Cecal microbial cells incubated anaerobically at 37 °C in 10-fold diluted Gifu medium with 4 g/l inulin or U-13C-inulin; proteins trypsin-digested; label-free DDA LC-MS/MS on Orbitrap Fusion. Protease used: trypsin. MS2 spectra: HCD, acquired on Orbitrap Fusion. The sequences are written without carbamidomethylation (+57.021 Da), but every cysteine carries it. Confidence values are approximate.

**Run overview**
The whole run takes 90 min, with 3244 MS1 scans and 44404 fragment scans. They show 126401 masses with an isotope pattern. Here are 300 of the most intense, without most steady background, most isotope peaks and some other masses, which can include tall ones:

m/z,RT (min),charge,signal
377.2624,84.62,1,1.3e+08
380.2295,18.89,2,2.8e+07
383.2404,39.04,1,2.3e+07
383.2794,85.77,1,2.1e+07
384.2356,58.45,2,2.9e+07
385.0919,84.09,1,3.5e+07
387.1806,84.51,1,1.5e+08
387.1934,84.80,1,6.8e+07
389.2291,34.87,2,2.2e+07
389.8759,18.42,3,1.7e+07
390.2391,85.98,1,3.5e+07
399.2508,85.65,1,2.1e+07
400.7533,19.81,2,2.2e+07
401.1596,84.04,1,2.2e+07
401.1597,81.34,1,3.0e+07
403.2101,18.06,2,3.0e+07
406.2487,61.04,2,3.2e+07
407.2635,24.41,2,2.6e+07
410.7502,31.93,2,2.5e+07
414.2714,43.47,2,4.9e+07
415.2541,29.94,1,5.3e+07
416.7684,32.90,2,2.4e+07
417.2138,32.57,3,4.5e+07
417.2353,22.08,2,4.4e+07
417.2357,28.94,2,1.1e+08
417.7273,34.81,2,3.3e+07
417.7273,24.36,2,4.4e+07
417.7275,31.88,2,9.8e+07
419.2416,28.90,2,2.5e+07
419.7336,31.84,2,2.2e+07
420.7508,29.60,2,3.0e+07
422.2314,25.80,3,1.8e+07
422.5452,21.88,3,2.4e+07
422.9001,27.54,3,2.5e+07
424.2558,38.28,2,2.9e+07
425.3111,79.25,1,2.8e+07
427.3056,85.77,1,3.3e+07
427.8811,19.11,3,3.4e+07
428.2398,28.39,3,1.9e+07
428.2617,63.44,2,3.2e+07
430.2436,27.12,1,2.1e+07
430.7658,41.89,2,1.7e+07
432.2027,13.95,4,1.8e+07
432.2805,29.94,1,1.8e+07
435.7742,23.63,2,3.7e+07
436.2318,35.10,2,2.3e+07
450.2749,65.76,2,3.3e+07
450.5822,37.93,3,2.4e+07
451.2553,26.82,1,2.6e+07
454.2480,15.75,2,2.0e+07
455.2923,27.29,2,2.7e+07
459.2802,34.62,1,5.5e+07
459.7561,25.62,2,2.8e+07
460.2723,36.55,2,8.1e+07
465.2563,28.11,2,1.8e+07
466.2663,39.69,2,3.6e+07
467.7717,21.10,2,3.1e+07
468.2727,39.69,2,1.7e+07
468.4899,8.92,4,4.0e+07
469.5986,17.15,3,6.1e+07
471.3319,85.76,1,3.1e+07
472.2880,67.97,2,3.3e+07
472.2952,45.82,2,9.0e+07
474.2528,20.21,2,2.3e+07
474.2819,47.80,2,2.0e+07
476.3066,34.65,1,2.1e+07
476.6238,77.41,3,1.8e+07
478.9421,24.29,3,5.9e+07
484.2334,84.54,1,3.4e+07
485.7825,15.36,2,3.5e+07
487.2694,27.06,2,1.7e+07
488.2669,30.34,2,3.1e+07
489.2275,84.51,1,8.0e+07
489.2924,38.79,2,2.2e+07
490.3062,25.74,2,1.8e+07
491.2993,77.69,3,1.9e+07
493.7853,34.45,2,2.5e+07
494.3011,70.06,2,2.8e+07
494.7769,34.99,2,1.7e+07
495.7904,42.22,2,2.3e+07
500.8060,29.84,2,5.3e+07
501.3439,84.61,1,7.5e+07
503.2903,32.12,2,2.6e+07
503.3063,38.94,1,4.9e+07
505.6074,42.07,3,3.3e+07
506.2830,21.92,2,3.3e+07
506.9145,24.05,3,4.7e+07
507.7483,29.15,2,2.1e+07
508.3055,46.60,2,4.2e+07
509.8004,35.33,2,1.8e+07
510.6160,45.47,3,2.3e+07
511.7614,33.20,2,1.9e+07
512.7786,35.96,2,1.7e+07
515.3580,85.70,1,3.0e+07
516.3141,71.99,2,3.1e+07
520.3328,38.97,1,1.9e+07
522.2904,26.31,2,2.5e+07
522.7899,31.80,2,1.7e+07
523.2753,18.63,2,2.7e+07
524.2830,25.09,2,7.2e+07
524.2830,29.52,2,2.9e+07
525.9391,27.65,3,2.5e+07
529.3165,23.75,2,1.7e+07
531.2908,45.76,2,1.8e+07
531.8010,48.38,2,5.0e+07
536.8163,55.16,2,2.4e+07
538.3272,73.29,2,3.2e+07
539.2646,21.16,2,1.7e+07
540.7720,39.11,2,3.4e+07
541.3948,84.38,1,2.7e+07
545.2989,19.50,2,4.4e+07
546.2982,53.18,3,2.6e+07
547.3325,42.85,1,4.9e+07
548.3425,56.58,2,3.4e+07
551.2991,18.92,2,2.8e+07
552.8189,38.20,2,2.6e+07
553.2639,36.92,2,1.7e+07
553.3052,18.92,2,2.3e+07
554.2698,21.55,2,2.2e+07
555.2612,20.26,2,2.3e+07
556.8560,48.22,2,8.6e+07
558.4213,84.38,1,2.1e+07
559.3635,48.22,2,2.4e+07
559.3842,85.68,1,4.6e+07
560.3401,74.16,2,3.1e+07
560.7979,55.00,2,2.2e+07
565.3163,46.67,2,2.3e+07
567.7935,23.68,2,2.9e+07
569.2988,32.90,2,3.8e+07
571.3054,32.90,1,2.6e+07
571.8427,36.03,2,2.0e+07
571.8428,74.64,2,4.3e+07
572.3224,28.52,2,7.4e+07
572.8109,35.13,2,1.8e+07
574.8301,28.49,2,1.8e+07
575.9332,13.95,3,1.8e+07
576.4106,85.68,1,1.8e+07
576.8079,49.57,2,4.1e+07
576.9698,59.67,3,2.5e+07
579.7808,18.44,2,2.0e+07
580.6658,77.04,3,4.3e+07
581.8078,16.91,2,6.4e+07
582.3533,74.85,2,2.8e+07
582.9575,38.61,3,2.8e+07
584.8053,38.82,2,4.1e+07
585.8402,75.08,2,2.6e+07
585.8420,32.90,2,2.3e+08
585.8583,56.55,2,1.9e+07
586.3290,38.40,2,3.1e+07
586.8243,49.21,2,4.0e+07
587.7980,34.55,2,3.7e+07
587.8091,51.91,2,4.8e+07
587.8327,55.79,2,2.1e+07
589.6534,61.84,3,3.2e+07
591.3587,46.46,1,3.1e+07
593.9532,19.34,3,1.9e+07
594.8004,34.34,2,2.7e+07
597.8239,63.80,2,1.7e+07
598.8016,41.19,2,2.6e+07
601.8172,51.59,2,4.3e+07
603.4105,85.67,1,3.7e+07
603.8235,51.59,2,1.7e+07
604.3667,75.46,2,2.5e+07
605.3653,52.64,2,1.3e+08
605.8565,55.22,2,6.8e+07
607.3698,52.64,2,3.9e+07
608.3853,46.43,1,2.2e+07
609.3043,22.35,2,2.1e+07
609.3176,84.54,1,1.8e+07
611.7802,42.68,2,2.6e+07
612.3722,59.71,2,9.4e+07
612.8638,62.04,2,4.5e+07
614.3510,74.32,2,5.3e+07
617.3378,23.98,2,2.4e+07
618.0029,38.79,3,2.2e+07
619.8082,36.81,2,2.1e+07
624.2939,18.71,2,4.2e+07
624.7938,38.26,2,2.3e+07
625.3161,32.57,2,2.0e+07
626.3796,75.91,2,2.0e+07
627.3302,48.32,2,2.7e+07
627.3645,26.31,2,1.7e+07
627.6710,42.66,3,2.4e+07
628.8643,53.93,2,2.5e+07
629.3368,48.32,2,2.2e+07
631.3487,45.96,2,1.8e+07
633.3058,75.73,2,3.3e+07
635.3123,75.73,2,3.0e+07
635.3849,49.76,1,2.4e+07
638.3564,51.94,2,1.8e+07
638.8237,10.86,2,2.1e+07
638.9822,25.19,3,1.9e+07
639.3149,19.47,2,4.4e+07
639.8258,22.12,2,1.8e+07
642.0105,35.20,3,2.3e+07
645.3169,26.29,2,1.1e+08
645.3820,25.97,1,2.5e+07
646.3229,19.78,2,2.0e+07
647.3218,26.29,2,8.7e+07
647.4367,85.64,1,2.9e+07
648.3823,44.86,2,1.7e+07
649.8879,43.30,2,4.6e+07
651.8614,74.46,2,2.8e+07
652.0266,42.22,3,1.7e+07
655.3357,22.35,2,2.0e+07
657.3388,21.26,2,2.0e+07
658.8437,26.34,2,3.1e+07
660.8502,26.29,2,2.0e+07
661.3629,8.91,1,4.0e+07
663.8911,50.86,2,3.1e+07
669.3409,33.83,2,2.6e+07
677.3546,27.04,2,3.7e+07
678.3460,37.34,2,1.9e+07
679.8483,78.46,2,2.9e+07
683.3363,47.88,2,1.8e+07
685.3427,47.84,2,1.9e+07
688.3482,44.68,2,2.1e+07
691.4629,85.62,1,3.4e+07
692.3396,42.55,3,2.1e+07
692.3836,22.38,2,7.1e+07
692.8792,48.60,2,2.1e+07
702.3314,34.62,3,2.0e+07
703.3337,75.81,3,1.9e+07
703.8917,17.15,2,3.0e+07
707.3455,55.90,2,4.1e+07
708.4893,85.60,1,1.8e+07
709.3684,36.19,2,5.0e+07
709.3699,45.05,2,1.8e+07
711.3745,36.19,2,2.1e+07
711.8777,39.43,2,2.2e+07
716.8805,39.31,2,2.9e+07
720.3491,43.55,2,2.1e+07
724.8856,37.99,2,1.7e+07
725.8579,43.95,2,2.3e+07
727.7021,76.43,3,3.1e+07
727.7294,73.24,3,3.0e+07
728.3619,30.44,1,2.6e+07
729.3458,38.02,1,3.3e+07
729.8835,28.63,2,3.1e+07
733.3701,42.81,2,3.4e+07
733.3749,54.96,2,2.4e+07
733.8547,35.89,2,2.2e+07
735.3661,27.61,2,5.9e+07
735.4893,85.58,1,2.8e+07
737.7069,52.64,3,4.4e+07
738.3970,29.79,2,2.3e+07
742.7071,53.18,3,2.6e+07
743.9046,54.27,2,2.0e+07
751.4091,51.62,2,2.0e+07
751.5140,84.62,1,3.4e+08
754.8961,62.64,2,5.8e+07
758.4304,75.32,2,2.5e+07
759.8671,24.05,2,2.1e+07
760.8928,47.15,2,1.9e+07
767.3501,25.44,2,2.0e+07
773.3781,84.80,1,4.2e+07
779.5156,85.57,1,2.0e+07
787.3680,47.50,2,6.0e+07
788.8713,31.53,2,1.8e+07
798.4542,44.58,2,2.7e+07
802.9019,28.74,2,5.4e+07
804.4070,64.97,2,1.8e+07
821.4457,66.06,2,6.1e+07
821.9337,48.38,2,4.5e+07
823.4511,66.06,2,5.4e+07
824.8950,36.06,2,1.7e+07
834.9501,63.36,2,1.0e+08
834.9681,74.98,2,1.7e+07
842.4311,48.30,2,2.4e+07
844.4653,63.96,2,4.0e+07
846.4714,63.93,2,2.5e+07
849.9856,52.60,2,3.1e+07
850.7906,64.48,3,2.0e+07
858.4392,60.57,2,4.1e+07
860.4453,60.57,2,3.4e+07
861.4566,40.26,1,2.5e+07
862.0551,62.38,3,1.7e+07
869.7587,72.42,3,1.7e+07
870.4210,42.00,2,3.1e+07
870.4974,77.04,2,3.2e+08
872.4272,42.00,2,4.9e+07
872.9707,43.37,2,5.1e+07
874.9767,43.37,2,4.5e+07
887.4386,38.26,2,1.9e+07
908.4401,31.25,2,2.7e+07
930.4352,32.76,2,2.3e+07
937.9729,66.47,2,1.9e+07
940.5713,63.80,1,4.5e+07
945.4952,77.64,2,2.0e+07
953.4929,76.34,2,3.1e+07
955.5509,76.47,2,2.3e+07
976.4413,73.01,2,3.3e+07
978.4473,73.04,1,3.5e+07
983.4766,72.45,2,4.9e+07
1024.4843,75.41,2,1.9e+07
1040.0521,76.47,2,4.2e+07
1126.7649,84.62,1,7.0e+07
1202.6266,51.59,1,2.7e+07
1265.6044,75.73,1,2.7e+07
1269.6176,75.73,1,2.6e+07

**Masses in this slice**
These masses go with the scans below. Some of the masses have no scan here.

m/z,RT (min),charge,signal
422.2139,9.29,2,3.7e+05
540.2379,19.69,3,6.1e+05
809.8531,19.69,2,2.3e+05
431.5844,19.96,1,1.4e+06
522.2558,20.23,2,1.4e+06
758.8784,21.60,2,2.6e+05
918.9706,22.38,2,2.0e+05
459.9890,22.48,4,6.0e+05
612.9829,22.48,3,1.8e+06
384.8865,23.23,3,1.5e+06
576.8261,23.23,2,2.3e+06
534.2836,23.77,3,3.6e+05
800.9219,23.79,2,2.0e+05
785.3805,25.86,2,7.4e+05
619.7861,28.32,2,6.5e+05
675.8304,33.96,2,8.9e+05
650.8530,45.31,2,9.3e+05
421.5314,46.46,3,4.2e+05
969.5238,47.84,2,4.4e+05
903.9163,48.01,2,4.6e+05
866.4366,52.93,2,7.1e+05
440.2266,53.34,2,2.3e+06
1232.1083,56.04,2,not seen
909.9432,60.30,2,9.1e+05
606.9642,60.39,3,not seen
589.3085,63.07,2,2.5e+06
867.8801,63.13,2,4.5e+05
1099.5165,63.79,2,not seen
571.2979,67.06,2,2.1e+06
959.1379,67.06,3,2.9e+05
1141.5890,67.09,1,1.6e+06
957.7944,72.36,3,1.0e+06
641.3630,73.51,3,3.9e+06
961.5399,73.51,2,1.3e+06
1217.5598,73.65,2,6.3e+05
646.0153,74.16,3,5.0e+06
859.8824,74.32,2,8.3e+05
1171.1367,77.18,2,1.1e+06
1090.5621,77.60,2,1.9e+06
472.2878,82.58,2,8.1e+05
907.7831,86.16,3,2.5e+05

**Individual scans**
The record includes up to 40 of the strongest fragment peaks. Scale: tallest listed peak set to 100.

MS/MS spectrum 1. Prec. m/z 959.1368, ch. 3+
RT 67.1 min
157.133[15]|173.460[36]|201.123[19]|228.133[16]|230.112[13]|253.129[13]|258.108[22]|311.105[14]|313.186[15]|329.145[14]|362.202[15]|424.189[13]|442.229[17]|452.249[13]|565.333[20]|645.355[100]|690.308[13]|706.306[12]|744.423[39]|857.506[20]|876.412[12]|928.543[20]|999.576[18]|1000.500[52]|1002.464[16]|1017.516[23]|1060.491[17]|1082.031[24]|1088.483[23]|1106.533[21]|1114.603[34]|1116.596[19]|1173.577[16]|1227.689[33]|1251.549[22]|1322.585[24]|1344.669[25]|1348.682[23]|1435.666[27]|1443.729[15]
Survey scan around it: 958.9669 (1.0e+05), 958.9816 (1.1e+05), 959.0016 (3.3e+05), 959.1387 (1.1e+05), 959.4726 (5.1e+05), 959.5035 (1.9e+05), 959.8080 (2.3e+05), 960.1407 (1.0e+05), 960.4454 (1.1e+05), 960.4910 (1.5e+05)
Call: none found

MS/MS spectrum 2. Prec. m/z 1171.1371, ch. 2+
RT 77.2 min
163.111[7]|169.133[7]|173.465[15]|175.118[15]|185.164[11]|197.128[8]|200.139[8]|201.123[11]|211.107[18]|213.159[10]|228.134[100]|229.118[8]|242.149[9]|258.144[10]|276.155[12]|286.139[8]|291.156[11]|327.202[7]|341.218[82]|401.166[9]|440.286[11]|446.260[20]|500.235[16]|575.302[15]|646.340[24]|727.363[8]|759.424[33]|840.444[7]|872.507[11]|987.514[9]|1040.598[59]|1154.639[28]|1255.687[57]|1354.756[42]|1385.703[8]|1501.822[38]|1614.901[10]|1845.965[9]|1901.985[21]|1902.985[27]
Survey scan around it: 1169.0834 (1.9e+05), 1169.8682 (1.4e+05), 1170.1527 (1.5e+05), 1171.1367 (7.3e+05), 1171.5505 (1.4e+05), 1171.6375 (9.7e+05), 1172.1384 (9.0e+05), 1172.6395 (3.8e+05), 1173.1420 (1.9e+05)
Call: VQIVGDDLFVTNTSYLEKGIK at M+2 (70%)
Assigned peaks:
| m/z | ion |
|---|---|
| 228.134 | b2 |
| 341.218 | b3 |
| 440.286 | b4 |
| 727.363 | b7 |
| 840.444 | b8 |
| 987.514 | b9 |
| 211.107 | b2-NH3 |
| 1385.703 | b13-NH3 |
| 200.139 | a2 |
| 401.166 | int. GDDL |

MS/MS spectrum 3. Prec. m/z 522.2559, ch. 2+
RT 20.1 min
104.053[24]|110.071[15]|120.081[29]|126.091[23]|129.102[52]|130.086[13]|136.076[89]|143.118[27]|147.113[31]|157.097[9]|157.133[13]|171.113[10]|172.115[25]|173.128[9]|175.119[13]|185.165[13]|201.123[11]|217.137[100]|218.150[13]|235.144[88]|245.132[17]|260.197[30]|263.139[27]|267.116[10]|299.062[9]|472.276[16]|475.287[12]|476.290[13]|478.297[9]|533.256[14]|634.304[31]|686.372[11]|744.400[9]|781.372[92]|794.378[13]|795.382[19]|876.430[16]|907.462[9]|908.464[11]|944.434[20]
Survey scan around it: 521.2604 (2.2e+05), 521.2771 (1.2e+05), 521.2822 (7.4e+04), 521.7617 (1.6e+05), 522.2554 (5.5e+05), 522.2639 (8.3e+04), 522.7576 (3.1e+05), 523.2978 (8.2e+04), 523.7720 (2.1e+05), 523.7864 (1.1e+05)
Call: VYFTAEDAK (99%)
Assigned peaks:
| m/z | ion |
|---|---|
| 147.113 | y1 |
| 218.150 | y2 |
| 533.256 | y5 |
| 634.304 | y6 |
| 781.372 | y7 |
| 944.434 | y8 |
| 263.139 | b2 |
| 129.102 | y1-H2O |
| 130.086 | y1-NH3 |
| 201.123 | y2-NH3 |
| 245.132 | b2-H2O |
| 235.144 | a2 |
| 120.081 | imm. F |
| 136.076 | imm. Y |

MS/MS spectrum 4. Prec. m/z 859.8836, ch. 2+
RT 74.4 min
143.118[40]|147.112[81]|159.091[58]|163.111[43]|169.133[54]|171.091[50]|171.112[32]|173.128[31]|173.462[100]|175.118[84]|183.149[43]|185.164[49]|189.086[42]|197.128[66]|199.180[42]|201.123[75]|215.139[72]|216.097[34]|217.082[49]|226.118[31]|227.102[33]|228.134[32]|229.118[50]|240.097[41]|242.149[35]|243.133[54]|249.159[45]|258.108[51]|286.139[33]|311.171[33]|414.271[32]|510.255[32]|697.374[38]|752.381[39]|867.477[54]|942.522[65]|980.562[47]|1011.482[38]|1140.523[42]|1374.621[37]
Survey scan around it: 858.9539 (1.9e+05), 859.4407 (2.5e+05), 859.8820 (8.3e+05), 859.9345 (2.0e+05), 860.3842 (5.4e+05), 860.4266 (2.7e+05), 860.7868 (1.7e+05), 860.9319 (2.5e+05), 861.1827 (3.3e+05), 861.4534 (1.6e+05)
Call: SEQSFEQMLEESFK (99%)
Assigned peaks:
| m/z | ion |
|---|---|
| 147.112 | y1 |
| 510.255 | y4 |
| 752.381 | y6 |
| 1011.482 | y8 |
| 1140.523 | y9 |
| 1374.621 | y11 |
| 217.082 | b2 |
| 189.086 | a2 |

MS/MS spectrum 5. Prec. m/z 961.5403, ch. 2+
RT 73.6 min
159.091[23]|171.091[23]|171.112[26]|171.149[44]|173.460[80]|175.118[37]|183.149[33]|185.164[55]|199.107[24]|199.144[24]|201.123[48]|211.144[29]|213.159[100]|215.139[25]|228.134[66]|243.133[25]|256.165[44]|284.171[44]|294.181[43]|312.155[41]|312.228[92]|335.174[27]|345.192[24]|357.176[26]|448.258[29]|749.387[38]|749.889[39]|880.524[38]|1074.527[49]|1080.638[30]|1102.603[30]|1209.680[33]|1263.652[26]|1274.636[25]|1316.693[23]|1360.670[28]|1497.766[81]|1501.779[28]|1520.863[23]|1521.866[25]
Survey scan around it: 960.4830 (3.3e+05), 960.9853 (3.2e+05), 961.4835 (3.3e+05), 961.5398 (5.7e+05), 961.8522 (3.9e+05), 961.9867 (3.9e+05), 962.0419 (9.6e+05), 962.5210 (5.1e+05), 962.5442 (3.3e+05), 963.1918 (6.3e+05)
Call: LVVLPHDVTENIGQLFK (65%); LVVLPHDVTENLGQLFK (25%)
These differ only by I and L, which have the same mass.
Assigned peaks (first sequence):
| m/z | ion |
|---|---|
| 294.181 | y2 |
| 1263.652 | y11 |
| 1497.766 | y13 |
| 749.387 | y13^2 |
| 213.159 | b2 |
| 312.228 | b3 |
| 185.164 | a2 |
| 357.176 | int. ENI |
| 749.889 | y13^2 13C |
Probably mixed in: VVGAGFDSLSNYYVLGMK (2+, m/z 960.48): b2 199.144, b3 256.165, y3 335.174, y4 448.258, y9 1074.527, y11 1274.636

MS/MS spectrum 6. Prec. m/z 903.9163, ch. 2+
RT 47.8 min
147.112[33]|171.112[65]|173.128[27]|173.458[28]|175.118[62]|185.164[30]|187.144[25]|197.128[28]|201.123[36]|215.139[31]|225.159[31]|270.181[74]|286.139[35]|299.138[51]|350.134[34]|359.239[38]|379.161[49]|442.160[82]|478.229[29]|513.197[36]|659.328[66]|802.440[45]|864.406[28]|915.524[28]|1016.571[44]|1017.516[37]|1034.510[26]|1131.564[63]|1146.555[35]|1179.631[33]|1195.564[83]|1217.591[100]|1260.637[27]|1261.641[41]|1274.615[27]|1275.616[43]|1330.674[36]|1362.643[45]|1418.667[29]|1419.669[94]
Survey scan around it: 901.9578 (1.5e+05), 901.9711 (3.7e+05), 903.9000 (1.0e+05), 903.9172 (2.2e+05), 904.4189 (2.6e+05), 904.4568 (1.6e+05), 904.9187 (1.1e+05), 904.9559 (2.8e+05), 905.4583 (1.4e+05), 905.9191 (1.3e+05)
Call: YYDAVPEVAVEYM(ox)NK (90%)
Assigned peaks:
| m/z | ion |
|---|---|
| 147.112 | y1 |
| 1195.564 | y10 |
| 442.160 | b3 |
| 513.197 | b4 |
| 1034.510 | y9-CH4SO |
| 1131.564 | y10-CH4SO |
| 299.138 | a2 |
Probably mixed in: SYQVIAESSALPAVCGR (2+, m/z 904.45): y1 175.118, b3 379.161, b4 478.229, y6 659.328, y10 1017.516, y11 1146.555, y12 1217.591, y13 1330.674

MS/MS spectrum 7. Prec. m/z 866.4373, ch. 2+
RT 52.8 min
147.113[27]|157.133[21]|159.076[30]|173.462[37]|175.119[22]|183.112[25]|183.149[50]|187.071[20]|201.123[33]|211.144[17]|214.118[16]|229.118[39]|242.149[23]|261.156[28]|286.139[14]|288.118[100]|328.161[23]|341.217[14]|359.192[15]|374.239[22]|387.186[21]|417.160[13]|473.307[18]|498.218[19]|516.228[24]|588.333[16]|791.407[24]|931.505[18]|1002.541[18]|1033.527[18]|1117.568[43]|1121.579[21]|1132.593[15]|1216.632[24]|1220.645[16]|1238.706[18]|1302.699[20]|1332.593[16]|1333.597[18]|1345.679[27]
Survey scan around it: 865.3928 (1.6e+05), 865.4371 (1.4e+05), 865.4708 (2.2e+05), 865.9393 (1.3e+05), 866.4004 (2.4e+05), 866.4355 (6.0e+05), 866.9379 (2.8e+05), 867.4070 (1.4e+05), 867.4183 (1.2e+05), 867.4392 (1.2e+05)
Call: TGEVEVDATEIDVLNK (99%)
Assigned peaks:
| m/z | ion |
|---|---|
| 147.113 | y1 |
| 261.156 | y2 |
| 374.239 | y3 |
| 473.307 | y4 |
| 588.333 | y5 |
| 931.505 | y8 |
| 1002.541 | y9 |
| 1117.568 | y10 |
| 1216.632 | y11 |
| 1345.679 | y12 |
| 159.076 | b2 |
| 288.118 | b3 |
| 387.186 | b4 |
| 516.228 | b5 |
| 498.218 | b5-H2O |
| 359.192 | a4 |
| 187.071 | int. GE |
| 201.123 | int. EV-CO |
| 229.118 | int. EV |
| 286.139 | int. GEV |
| 417.160 | int. DATE |

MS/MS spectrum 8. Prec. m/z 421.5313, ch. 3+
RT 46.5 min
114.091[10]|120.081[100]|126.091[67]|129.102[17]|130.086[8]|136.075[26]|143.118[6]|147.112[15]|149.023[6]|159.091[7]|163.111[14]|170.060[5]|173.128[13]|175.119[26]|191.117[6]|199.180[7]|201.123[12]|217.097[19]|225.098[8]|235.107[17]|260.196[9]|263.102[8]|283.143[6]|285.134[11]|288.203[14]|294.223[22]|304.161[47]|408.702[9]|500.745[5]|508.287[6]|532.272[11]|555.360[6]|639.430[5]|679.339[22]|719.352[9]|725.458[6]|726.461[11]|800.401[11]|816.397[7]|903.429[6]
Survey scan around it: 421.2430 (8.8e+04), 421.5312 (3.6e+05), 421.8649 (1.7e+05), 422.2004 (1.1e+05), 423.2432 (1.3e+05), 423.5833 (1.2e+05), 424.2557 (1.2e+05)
Call: FDPSHFLDER (99%)
Assigned peaks:
| m/z | ion |
|---|---|
| 175.119 | y1 |
| 304.161 | y2 |
| 532.272 | y4 |
| 679.339 | y5 |
| 816.397 | y6 |
| 408.702 | y6^2 |
| 903.429 | y7 |
| 500.745 | y8^2 |
| 263.102 | b2 |
| 235.107 | a2 |
| 225.098 | int. SH |
| 285.134 | int. HF |
| 120.081 | imm. F |

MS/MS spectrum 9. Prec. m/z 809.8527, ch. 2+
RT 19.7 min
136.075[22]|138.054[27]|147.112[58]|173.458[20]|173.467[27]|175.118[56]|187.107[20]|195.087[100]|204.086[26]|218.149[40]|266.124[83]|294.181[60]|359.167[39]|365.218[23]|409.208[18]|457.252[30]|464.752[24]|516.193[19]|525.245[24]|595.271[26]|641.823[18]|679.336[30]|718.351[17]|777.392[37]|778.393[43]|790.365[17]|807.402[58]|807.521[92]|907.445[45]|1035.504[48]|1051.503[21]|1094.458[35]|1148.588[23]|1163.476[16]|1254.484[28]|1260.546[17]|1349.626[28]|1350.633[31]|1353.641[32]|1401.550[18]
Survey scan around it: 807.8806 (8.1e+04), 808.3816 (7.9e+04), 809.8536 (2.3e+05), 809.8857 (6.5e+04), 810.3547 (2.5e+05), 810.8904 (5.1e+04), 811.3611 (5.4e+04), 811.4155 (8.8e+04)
Call: SDRPVYCSECFAK (99%)
Assigned peaks:
| m/z | ion |
|---|---|
| 147.112 | y1 |
| 218.149 | y2 |
| 365.218 | y3 |
| 525.245 | y4 |
| 1163.476 | y9 |
| 1260.546 | y10 |
| 359.167 | b3 |
| 718.351 | b6 |
| 1094.458 | b9 |
| 1254.484 | b10 |
| 1401.550 | b11 |
| 136.075 | imm. Y |

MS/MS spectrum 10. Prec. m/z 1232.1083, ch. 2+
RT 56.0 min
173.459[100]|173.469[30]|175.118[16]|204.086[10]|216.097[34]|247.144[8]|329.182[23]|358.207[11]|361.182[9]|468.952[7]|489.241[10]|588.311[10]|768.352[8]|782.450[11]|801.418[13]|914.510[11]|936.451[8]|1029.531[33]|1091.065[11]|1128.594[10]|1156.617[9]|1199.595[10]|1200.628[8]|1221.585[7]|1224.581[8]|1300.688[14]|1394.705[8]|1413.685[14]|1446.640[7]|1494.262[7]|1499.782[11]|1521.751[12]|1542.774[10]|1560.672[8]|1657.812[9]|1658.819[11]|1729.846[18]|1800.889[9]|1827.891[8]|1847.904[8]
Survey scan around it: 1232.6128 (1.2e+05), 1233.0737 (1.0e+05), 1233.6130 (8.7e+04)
Call: SQIFSTAADNQTAVDINVVQGER (99%)
Assigned peaks:
| m/z | ion |
|---|---|
| 175.118 | y1 |
| 361.182 | y3 |
| 489.241 | y4 |
| 588.311 | y5 |
| 801.418 | y7 |
| 914.510 | y8 |
| 1029.531 | y9 |
| 1128.594 | y10 |
| 1300.688 | y12 |
| 1542.774 | y14 |
| 1657.812 | y15 |
| 216.097 | b2 |
| 329.182 | b3 |
| 1658.819 | y15 13C |

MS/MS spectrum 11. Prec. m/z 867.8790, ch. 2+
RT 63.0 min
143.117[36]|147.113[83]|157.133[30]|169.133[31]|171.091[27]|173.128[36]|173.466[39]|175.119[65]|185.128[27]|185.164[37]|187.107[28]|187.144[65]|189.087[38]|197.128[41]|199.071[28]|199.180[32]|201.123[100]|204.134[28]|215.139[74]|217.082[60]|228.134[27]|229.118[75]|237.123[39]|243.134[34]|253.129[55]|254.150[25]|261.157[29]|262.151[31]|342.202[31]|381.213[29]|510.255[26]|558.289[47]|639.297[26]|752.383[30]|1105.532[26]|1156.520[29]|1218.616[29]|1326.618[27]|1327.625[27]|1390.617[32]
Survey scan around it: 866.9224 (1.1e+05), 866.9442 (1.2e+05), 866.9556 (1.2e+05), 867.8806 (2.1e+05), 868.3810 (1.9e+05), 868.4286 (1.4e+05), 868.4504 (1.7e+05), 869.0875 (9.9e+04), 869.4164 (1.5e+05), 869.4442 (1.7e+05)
Compared with scan 4, the neutral mass is about 15.99 Da heavier. Recurring here: scan 4's b2, y1, y4 and y6. Shifted by that mass: scan 4's y9 to 1156.520, y11 to 1390.617.
Call: SEQSFEQM(ox)LEESFK (99%)
Assigned peaks:
| m/z | ion |
|---|---|
| 147.113 | y1 |
| 381.213 | y3 |
| 510.255 | y4 |
| 639.297 | y5 |
| 752.383 | y6 |
| 1156.520 | y9 |
| 1390.617 | y11 |
| 217.082 | b2 |
| 1326.618 | y11-CH4SO |
| 199.071 | b2-H2O |
| 189.087 | a2 |
| 1327.625 | y11-CH4SO 13C |

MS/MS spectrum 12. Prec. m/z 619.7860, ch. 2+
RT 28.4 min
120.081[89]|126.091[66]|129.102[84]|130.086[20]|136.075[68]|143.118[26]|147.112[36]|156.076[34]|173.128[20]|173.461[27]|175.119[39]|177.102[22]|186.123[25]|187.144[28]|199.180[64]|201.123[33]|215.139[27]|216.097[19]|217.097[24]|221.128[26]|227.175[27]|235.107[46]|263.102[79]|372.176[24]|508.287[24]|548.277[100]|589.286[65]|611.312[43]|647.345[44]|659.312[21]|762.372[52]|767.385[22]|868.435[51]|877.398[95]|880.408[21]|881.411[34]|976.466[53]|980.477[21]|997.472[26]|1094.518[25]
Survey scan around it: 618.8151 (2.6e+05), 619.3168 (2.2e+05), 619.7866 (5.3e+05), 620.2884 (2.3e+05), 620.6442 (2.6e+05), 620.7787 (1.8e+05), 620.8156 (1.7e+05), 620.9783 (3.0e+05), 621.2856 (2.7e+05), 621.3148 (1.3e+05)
Call: FDVDDVSQTGR (99%)
Assigned peaks:
| m/z | ion |
|---|---|
| 175.119 | y1 |
| 548.277 | y5 |
| 647.345 | y6 |
| 762.372 | y7 |
| 877.398 | y8 |
| 976.466 | y9 |
| 263.102 | b2 |
| 235.107 | a2 |
| 120.081 | imm. F |

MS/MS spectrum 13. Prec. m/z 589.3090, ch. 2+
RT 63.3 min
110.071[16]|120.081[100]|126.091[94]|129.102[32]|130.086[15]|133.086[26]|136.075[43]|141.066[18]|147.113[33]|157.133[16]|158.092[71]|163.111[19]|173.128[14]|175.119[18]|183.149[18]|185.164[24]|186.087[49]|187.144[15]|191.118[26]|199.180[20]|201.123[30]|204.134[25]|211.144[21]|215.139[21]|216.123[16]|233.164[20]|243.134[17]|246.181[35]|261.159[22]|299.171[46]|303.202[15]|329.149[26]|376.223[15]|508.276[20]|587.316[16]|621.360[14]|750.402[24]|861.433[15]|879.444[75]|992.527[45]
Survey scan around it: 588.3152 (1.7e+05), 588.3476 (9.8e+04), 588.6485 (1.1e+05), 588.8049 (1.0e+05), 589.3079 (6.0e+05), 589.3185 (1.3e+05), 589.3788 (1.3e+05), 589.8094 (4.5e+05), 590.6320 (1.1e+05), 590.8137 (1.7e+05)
Call: NAIEEIFDVK (99%)
Assigned peaks:
| m/z | ion |
|---|---|
| 147.113 | y1 |
| 246.181 | y2 |
| 508.276 | y4 |
| 621.360 | y5 |
| 750.402 | y6 |
| 879.444 | y7 |
| 992.527 | y8 |
| 186.087 | b2 |
| 299.171 | b3 |
| 129.102 | y1-H2O |
| 130.086 | y1-NH3 |
| 861.433 | y7-H2O |
| 158.092 | a2 |
| 215.139 | int. IE-CO |
| 233.164 | int. IF-CO |
| 243.134 | int. IE |
| 261.159 | int. IF |
| 120.081 | imm. F |

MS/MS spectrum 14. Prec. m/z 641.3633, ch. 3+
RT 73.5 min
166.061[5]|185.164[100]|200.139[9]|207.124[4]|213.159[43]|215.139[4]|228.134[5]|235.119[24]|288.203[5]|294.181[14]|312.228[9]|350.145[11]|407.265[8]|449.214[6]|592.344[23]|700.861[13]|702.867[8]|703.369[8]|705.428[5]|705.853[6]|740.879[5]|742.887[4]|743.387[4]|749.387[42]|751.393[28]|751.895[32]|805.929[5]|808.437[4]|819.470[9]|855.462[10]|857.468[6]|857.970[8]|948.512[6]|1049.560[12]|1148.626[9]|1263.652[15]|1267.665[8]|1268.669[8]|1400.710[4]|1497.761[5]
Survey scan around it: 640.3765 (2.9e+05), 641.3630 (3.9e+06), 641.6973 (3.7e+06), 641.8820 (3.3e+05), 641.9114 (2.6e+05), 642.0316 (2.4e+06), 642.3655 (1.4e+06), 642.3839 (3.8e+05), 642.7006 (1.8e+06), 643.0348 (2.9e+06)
Call: LVVLPHDVTENIGQLFK (75%); LVVLPHDVTENLGQLFK (25%)
These differ only by I and L, which have the same mass.
Assigned peaks (first sequence):
| m/z | ion |
|---|---|
| 294.181 | y2 |
| 407.265 | y3 |
| 592.344 | y5 |
| 705.428 | y6 |
| 819.470 | y7 |
| 948.512 | y8 |
| 1049.560 | y9 |
| 1148.626 | y10 |
| 1263.652 | y11 |
| 1400.710 | y12 |
| 700.861 | y12^2 |
| 1497.761 | y13 |
| 749.387 | y13^2 |
| 805.929 | y14^2 |
| 855.462 | y15^2 |
| 213.159 | b2 |
| 312.228 | b3 |
| 740.879 | y13-NH3^2 |
| 185.164 | a2 |
| 200.139 | int. NI-CO |
| 207.124 | int. PH-CO |
| 228.134 | int. NI |
| 235.119 | int. PH |
| 350.145 | int. PHD |
| 449.214 | int. PHDV |

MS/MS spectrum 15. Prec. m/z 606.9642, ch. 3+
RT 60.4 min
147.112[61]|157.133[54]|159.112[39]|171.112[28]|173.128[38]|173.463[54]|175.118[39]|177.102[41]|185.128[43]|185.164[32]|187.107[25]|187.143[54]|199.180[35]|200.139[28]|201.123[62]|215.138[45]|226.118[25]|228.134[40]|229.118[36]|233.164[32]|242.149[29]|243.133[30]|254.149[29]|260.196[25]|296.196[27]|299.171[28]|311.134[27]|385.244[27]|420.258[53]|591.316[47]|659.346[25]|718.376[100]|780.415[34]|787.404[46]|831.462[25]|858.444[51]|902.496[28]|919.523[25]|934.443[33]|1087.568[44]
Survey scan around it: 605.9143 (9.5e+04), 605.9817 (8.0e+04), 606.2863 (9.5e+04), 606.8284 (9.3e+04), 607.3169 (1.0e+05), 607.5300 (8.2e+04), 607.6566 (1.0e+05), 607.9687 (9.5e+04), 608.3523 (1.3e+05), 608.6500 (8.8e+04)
Call: VQAEDITEDNIAEIMK (90%)
Assigned peaks:
| m/z | ion |
|---|---|
| 147.112 | y1 |
| 591.316 | y5 |
| 228.134 | b2 |
| 299.171 | b3 |
| 200.139 | a2 |

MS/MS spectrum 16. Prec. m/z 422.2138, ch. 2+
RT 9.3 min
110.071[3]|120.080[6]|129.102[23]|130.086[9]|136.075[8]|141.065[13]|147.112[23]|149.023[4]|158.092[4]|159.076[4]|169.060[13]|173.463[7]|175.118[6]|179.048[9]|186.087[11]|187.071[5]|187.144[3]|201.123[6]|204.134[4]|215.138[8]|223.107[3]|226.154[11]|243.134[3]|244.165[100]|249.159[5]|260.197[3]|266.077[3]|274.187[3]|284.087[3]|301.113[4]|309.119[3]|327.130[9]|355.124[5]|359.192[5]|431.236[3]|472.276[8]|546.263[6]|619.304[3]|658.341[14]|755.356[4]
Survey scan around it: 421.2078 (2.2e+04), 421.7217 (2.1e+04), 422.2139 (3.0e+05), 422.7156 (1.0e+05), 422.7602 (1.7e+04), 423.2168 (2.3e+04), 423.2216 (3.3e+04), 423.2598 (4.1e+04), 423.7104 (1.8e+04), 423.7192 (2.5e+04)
Call: ANGELDPK (99%)
Assigned peaks:
| m/z | ion |
|---|---|
| 147.112 | y1 |
| 244.165 | y2 |
| 359.192 | y3 |
| 472.276 | y4 |
| 658.341 | y6 |
| 186.087 | b2 |
| 129.102 | y1-H2O |
| 130.086 | y1-NH3 |
| 226.154 | y2-H2O |
| 755.356 | y7-NH3 |
| 169.060 | b2-NH3 |
| 355.124 | b4-NH3 |
| 158.092 | a2 |
| 159.076 | int. GE-CO |
| 187.071 | int. GE |
| 215.138 | int. EL-CO |
| 243.134 | int. EL |
| 301.113 | int. NGE |

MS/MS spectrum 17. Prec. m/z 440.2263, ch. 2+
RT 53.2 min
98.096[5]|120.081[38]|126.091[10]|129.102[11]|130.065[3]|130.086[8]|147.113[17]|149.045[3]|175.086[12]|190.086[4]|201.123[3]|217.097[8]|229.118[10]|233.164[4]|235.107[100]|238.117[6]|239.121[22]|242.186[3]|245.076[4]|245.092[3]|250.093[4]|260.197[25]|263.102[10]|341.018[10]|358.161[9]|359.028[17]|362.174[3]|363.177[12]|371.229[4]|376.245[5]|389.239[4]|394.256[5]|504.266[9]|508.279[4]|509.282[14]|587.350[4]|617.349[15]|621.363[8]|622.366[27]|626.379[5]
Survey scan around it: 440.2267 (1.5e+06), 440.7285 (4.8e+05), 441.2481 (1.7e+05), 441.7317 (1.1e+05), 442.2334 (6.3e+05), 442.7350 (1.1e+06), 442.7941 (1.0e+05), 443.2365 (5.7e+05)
Call: DFLDELK (90%)
Assigned peaks:
| m/z | ion |
|---|---|
| 147.113 | y1 |
| 260.197 | y2 |
| 389.239 | y3 |
| 504.266 | y4 |
| 617.349 | y5 |
| 263.102 | b2 |
| 129.102 | y1-H2O |
| 130.086 | y1-NH3 |
| 242.186 | y2-H2O |
| 371.229 | y3-H2O |
| 245.092 | b2-H2O |
| 235.107 | a2 |
| 201.123 | int. LD-CO |
| 229.118 | int. LD |
| 245.076 | int. DE |
| 358.161 | int. LDE |
| 120.081 | imm. F |

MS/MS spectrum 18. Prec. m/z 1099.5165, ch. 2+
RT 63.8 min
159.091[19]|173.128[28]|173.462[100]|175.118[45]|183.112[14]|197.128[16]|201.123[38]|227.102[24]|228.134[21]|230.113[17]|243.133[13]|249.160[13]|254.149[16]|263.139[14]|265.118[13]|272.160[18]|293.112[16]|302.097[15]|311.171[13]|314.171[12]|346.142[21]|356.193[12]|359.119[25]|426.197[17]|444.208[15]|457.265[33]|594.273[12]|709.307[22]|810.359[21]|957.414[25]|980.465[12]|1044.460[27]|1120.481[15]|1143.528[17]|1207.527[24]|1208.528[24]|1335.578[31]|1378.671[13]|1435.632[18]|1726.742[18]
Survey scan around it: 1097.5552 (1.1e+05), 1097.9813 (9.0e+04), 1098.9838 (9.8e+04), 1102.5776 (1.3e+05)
Call: no reliable match

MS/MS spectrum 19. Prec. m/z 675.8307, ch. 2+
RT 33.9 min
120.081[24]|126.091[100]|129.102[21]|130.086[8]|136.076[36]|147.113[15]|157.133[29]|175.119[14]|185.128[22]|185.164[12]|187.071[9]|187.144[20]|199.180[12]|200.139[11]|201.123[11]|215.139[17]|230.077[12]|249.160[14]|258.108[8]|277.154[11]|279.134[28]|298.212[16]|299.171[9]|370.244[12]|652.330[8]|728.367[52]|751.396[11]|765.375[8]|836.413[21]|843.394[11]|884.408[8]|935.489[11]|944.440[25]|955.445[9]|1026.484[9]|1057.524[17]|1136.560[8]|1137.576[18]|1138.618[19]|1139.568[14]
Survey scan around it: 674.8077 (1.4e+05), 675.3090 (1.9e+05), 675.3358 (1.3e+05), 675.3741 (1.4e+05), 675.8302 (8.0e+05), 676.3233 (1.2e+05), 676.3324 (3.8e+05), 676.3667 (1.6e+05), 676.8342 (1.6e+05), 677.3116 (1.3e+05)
Call: NDADALVFQTEK (90%)
Assigned peaks:
| m/z | ion |
|---|---|
| 147.113 | y1 |
| 652.330 | y5 |
| 751.396 | y6 |
| 230.077 | b2 |
| 129.102 | y1-H2O |
| 130.086 | y1-NH3 |
| 120.081 | imm. F |

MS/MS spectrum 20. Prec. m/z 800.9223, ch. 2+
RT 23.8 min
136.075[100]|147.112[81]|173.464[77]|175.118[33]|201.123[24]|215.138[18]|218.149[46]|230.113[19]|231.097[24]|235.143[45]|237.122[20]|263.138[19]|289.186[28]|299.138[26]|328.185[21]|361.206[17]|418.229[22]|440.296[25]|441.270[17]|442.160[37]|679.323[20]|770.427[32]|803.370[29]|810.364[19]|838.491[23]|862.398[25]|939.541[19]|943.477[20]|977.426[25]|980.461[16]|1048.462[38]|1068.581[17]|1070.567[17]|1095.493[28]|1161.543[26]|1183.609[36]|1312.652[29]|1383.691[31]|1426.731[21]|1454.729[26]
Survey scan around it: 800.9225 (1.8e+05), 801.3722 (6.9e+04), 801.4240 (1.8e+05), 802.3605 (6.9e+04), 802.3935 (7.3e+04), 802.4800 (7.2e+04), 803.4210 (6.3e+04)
Call: AVIRPAVMTEDEAAK (99%)
Assigned peaks:
| m/z | ion |
|---|---|
| 147.112 | y1 |
| 218.149 | y2 |
| 289.186 | y3 |
| 418.229 | y4 |
| 1161.543 | y11 |
| 440.296 | b4 |
| 838.491 | b8 |
| 939.541 | b9 |
| 1068.581 | b10 |
| 1183.609 | b11 |
| 1312.652 | b12 |
| 1383.691 | b13 |
| 1454.729 | b14 |
| 201.123 | y2-NH3 |
| 1426.731 | a14 |

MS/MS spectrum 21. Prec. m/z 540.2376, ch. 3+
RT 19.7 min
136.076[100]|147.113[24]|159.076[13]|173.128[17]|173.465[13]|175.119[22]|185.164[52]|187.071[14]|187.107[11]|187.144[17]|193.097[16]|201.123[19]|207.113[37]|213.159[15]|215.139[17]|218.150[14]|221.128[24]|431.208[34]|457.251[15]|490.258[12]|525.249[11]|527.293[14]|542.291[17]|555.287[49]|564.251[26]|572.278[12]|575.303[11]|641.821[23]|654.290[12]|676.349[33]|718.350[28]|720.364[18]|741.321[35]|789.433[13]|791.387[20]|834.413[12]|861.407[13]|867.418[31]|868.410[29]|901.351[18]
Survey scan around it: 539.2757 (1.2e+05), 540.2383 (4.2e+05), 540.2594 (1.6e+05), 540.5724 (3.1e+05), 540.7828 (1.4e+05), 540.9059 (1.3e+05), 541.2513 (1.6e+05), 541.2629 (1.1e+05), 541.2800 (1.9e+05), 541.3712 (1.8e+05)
Same neutral mass as scan 9, at another charge and at about the same time. The peaks in common include that scan's b6, y1, y2 and y4.
Call: SDRPVYCSECFAK (99%)
Assigned peaks:
| m/z | ion |
|---|---|
| 147.113 | y1 |
| 218.150 | y2 |
| 525.249 | y4 |
| 654.290 | y5 |
| 741.321 | y6 |
| 901.351 | y7 |
| 555.287 | b5 |
| 718.350 | b6 |
| 201.123 | y2-NH3 |
| 527.293 | a5 |
| 136.076 | imm. Y |

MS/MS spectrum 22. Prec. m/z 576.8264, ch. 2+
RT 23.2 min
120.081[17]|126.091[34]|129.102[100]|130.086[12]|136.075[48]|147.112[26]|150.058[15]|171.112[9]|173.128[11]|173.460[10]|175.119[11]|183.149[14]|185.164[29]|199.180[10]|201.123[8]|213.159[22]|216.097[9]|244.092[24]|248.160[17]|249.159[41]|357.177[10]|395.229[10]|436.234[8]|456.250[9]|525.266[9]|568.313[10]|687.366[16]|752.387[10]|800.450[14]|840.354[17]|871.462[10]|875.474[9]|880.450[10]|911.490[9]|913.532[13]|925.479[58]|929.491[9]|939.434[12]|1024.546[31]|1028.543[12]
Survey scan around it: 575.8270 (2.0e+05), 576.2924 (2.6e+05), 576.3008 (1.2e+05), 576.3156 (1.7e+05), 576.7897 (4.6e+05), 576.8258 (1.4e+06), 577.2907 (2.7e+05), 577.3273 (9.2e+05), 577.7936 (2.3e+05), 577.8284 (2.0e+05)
Call: KVGMTQIFTK (99%)
Assigned peaks:
| m/z | ion |
|---|---|
| 147.112 | y1 |
| 248.160 | y2 |
| 395.229 | y3 |
| 925.479 | y8 |
| 1024.546 | y9 |
| 129.102 | y1-H2O |
| 130.086 | y1-NH3 |
| 568.313 | precursor-NH3^2 |
| 120.081 | imm. F |

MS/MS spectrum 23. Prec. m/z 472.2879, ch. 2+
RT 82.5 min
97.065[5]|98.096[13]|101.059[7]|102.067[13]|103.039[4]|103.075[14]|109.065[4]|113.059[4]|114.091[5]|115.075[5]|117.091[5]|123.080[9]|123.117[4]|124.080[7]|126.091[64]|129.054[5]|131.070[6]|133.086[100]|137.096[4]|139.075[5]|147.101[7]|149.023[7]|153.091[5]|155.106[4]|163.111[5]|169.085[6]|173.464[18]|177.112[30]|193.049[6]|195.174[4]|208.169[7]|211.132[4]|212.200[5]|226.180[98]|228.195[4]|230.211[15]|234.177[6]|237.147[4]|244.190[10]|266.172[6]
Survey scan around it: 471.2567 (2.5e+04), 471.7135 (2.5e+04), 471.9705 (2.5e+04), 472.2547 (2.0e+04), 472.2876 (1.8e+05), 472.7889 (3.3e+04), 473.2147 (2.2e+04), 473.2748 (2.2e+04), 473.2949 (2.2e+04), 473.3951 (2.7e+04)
Call: unidentified

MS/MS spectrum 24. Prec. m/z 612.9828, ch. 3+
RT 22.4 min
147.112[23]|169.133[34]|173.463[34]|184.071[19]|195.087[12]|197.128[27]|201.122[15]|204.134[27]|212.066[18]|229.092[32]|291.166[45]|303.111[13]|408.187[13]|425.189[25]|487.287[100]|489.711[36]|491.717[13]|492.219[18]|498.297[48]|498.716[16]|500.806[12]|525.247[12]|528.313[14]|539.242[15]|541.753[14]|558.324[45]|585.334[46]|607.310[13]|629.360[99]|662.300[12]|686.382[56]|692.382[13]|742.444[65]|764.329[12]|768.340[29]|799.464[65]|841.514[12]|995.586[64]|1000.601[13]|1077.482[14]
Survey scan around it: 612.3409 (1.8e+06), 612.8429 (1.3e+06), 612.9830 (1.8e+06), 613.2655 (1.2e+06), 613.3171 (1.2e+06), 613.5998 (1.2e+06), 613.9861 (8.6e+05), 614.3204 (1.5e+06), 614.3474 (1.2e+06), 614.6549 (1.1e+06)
Call: EDKELHDEVIAAPVSGK (99%)
Assigned peaks:
| m/z | ion |
|---|---|
| 147.112 | y1 |
| 204.134 | y2 |
| 291.166 | y3 |
| 487.287 | y5 |
| 558.324 | y6 |
| 629.360 | y7 |
| 742.444 | y8 |
| 841.514 | y9 |
| 498.716 | b8^2 |
| 425.189 | b7-H2O^2 |
| 489.711 | b8-H2O^2 |
| 1077.482 | b9-H2O |
| 539.242 | b9-H2O^2 |
| 607.310 | precursor-NH3^3 |
| 169.133 | int. PV-CO |
| 197.128 | int. PV |

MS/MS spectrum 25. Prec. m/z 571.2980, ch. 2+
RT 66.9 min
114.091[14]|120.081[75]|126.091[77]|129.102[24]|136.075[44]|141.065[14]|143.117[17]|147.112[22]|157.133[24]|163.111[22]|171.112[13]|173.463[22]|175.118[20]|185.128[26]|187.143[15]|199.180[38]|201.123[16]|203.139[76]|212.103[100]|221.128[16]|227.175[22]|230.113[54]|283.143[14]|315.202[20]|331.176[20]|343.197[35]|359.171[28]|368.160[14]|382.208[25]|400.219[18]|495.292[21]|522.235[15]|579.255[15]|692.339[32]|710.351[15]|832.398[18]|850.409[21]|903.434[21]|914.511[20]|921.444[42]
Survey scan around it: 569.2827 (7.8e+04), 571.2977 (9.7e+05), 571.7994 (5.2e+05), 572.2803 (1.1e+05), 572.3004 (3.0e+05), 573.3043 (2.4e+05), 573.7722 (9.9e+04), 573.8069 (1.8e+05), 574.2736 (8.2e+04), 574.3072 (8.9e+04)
Call: GATFYGIGTALA (90%)
Assigned peaks:
| m/z | ion |
|---|---|
| 203.139 | y2 |
| 230.113 | b3 |
| 710.351 | b7 |
| 185.128 | y2-H2O |
| 212.103 | b3-H2O |
| 359.171 | b4-H2O |
| 522.235 | b5-H2O |
| 579.255 | b6-H2O |
| 692.339 | b7-H2O |
| 850.409 | b9-H2O |
| 921.444 | b10-H2O |
| 143.117 | int. GI-CO |
| 171.112 | int. GI |
| 343.197 | int. IGTA |
| 368.160 | int. FYG |
| 120.081 | imm. F |
| 136.075 | imm. Y |

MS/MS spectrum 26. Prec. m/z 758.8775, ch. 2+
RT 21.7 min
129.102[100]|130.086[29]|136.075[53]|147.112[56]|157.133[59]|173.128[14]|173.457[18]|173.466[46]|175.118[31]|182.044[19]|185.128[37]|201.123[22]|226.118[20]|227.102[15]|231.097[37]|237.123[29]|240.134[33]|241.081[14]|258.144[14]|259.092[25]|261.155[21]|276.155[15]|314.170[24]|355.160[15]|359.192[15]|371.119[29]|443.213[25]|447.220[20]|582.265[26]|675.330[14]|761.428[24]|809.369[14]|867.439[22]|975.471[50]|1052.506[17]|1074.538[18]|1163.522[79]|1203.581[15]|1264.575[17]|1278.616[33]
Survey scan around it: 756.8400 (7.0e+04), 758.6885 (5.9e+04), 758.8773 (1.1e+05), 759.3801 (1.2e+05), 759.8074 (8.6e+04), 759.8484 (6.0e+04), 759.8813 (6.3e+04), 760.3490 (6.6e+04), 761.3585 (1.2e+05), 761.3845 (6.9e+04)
Call: no confident match

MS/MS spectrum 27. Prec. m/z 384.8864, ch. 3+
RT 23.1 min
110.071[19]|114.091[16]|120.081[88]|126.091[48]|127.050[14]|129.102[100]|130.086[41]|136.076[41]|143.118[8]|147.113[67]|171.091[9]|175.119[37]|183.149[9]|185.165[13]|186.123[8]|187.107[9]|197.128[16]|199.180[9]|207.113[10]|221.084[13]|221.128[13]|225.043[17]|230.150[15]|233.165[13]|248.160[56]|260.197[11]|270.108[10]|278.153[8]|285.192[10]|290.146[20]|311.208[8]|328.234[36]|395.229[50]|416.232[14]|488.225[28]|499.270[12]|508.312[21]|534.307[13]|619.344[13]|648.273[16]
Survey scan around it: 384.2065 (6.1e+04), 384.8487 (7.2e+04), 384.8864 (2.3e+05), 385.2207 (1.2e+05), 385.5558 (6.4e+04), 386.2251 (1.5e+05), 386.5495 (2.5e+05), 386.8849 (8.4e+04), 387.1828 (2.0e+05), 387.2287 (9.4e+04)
The same neutral mass as scan 22, at another charge and at about the same time. The peaks in common include that scan's y1, y2 and y3.
Call: KVGMTQIFTK (99%)
Assigned peaks:
| m/z | ion |
|---|---|
| 147.113 | y1 |
| 248.160 | y2 |
| 395.229 | y3 |
| 508.312 | y4 |
| 285.192 | b3 |
| 416.232 | b4 |
| 129.102 | y1-H2O |
| 130.086 | y1-NH3 |
| 230.150 | y2-H2O |
| 619.344 | y5-NH3 |
| 499.270 | b5-H2O |
| 120.081 | imm. F |

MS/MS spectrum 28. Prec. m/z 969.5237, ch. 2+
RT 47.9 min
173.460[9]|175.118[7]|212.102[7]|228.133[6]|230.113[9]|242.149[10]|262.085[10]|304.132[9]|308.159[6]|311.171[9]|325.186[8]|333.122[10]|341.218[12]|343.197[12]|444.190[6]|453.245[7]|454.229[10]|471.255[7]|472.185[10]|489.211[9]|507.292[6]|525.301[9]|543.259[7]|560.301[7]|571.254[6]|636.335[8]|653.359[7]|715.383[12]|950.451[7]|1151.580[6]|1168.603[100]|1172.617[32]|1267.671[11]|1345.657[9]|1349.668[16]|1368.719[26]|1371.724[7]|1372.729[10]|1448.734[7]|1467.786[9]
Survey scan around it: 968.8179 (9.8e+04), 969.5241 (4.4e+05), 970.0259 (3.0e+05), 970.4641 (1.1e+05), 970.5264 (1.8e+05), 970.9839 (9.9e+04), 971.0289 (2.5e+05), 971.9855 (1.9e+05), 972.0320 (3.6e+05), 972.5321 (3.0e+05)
Call: QTLQVTVPAGIDNGQQIR (90%)
Assigned peaks:
| m/z | ion |
|---|---|
| 175.118 | y1 |
| 715.383 | y6 |
| 1168.603 | y11 |
| 1267.671 | y12 |
| 1368.719 | y13 |
| 1467.786 | y14 |
| 230.113 | b2 |
| 343.197 | b3 |
| 471.255 | b4 |
| 1151.580 | y11-NH3 |
| 212.102 | b2-H2O |
| 325.186 | b3-H2O |
| 453.245 | b4-H2O |
| 454.229 | b4-NH3 |
| 653.359 | b6-H2O |
| 228.133 | int. QV |
| 242.149 | int. LQ |
| 341.218 | int. LQV |

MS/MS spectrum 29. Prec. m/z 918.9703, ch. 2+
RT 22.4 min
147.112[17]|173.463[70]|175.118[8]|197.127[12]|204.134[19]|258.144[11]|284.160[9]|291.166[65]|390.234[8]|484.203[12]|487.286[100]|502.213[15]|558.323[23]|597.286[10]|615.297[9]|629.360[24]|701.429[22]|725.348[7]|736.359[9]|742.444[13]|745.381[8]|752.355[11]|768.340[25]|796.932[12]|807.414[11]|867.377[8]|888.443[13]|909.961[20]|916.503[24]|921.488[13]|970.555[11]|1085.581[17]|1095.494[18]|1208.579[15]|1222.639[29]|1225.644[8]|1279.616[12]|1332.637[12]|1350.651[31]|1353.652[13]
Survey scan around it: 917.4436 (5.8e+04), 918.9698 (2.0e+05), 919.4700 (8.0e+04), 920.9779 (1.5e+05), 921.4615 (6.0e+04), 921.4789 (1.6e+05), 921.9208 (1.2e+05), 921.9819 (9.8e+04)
Same neutral mass as scan 24, in a different charge state and at about the same time. Recurring here: that scan's y1, y2, y3, y5, y6, y7 and y8.
Call: EDKELHDEVIAAPVSGK (99%)
Assigned peaks:
| m/z | ion |
|---|---|
| 147.112 | y1 |
| 204.134 | y2 |
| 291.166 | y3 |
| 390.234 | y4 |
| 487.286 | y5 |
| 558.323 | y6 |
| 629.360 | y7 |
| 742.444 | y8 |
| 970.555 | y10 |
| 1085.581 | y11 |
| 1222.639 | y12 |
| 796.932 | y15^2 |
| 502.213 | b4 |
| 615.297 | b5 |
| 752.355 | b6 |
| 867.377 | b7 |
| 1095.494 | b9 |
| 1208.579 | b10 |
| 1279.616 | b11 |
| 1350.651 | b12 |
| 484.203 | b4-H2O |
| 597.286 | b5-H2O |
| 1332.637 | b12-H2O |
| 909.961 | precursor-H2O^2 |
| 197.127 | int. PV |
| 258.144 | int. KE |
| 284.160 | int. PVS |

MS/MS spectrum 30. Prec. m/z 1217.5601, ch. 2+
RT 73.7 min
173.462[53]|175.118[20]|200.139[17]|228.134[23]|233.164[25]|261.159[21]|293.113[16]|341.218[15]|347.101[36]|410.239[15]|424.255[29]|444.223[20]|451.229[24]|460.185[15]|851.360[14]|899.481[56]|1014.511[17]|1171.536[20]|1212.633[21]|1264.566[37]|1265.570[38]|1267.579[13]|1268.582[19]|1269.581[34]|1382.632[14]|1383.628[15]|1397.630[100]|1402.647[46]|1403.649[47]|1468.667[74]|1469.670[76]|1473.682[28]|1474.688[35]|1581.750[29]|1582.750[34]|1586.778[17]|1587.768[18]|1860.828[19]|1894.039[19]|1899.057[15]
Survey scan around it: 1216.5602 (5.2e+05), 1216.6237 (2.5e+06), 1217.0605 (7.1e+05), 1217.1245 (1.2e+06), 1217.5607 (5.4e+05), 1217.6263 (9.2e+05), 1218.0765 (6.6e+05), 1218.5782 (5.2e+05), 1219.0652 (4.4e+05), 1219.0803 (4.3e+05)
Call: EYLCADVIAPEGYGEIFGGSER at M+2 (90%)
Assigned peaks:
| m/z | ion |
|---|---|
| 175.118 | y1 |
| 1171.536 | y11 |
| 1397.630 | y13 |
| 1468.667 | y14 |
| 1581.750 | y15 |
| 293.113 | b2 |
| 851.360 | b7 |
| 347.101 | int. CAD |
| 460.185 | int. LCAD |
| 1469.670 | y14 13C |
| 1582.750 | y15 13C |

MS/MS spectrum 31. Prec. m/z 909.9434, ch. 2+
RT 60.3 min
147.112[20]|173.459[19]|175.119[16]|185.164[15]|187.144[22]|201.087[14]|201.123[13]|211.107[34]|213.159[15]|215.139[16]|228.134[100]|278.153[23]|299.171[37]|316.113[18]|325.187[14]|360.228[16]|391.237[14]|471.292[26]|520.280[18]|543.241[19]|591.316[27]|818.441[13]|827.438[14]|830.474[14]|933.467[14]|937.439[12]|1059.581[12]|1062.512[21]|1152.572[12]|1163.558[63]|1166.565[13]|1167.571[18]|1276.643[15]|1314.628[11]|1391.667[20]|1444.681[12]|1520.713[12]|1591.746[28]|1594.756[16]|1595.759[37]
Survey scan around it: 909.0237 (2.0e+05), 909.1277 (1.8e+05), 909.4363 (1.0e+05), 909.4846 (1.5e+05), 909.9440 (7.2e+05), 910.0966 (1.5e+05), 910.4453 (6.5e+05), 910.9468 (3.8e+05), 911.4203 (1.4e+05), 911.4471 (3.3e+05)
The same neutral mass as scan 15, at another charge and at about the same time. The peaks in common include that scan's b2, b3, y1 and y5.
Call: VQAEDITEDNIAEIMK (99%)
Assigned peaks:
| m/z | ion |
|---|---|
| 147.112 | y1 |
| 278.153 | y2 |
| 391.237 | y3 |
| 520.280 | y4 |
| 591.316 | y5 |
| 818.441 | y7 |
| 933.467 | y8 |
| 1062.512 | y9 |
| 1163.558 | y10 |
| 1276.643 | y11 |
| 1391.667 | y12 |
| 1520.713 | y13 |
| 1591.746 | y14 |
| 228.134 | b2 |
| 299.171 | b3 |
| 543.241 | b5 |
| 211.107 | b2-NH3 |
| 187.144 | int. IT-CO |
| 201.087 | int. AE |
| 215.139 | int. IT |
| 316.113 | int. AED |

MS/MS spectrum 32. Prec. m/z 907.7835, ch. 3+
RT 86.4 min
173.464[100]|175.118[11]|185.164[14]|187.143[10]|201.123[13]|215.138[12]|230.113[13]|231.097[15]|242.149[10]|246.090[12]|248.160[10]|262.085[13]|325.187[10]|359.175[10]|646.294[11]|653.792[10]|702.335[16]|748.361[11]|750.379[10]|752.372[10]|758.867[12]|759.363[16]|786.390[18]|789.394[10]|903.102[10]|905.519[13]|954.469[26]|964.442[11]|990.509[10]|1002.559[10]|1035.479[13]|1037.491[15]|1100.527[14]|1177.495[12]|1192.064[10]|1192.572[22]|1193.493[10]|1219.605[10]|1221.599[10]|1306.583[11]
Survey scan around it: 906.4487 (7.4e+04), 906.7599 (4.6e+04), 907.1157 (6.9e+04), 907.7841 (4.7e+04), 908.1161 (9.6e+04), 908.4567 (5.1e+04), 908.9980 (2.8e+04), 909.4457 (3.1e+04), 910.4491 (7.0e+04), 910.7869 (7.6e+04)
Call: NMITGAAQM(ox)DGAILVVAATDGVMAQTR (35%); NMITGAAQM(ox)DAGILVVAATDGVMAQTR (25%)
More than one peptide fits the precursor and some of the fragments.
Assigned peaks (first sequence):
| m/z | ion |
|---|---|
| 175.118 | y1 |
| 1219.605 | y12 |
| 246.090 | b2 |
| 359.175 | b3 |
| 1177.495 | b12 |

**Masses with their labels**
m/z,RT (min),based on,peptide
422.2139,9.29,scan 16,ANGELDPK
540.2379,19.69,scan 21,SDRPVYCSECFAK
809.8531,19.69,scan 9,SDRPVYCSECFAK
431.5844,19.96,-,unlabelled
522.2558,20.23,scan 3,VYFTAEDAK
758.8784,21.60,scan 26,unlabelled
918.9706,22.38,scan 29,EDKELHDEVIAAPVSGK
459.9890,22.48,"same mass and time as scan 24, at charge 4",EDKELHDEVIAAPVSGK
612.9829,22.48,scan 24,EDKELHDEVIAAPVSGK
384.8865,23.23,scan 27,KVGMTQIFTK
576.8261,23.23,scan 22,KVGMTQIFTK
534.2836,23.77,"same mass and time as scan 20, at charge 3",AVIRPAVMTEDEAAK
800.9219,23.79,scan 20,AVIRPAVMTEDEAAK
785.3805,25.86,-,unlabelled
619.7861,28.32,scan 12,FDVDDVSQTGR
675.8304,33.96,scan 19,NDADALVFQTEK
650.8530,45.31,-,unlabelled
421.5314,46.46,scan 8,FDPSHFLDER
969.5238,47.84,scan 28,QTLQVTVPAGIDNGQQIR
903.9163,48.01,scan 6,YYDAVPEVAVEYM(ox)NK
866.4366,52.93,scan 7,TGEVEVDATEIDVLNK
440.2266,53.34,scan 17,DFLDELK
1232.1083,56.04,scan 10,SQIFSTAADNQTAVDINVVQGER
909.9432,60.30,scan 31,VQAEDITEDNIAEIMK
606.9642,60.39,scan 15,VQAEDITEDNIAEIMK
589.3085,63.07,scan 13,NAIEEIFDVK
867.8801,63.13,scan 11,SEQSFEQM(ox)LEESFK
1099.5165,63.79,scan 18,unlabelled
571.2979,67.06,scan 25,GATFYGIGTALA
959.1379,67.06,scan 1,unlabelled
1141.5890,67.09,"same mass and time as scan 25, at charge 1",GATFYGIGTALA
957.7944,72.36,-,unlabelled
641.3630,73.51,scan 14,LVVLPHDVTENIGQLFK (I or L uncertain)
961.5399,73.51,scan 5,LVVLPHDVTENIGQLFK (I or L uncertain)
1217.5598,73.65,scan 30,EYLCADVIAPEGYGEIFGGSER at M+2
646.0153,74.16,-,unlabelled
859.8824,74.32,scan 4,SEQSFEQMLEESFK
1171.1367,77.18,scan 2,VQIVGDDLFVTNTSYLEKGIK at M+2 (uncertain)
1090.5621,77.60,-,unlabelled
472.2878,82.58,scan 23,unlabelled
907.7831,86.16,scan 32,NMITGAAQM(ox)DGAILVVAATDGVMAQTR (only a guess)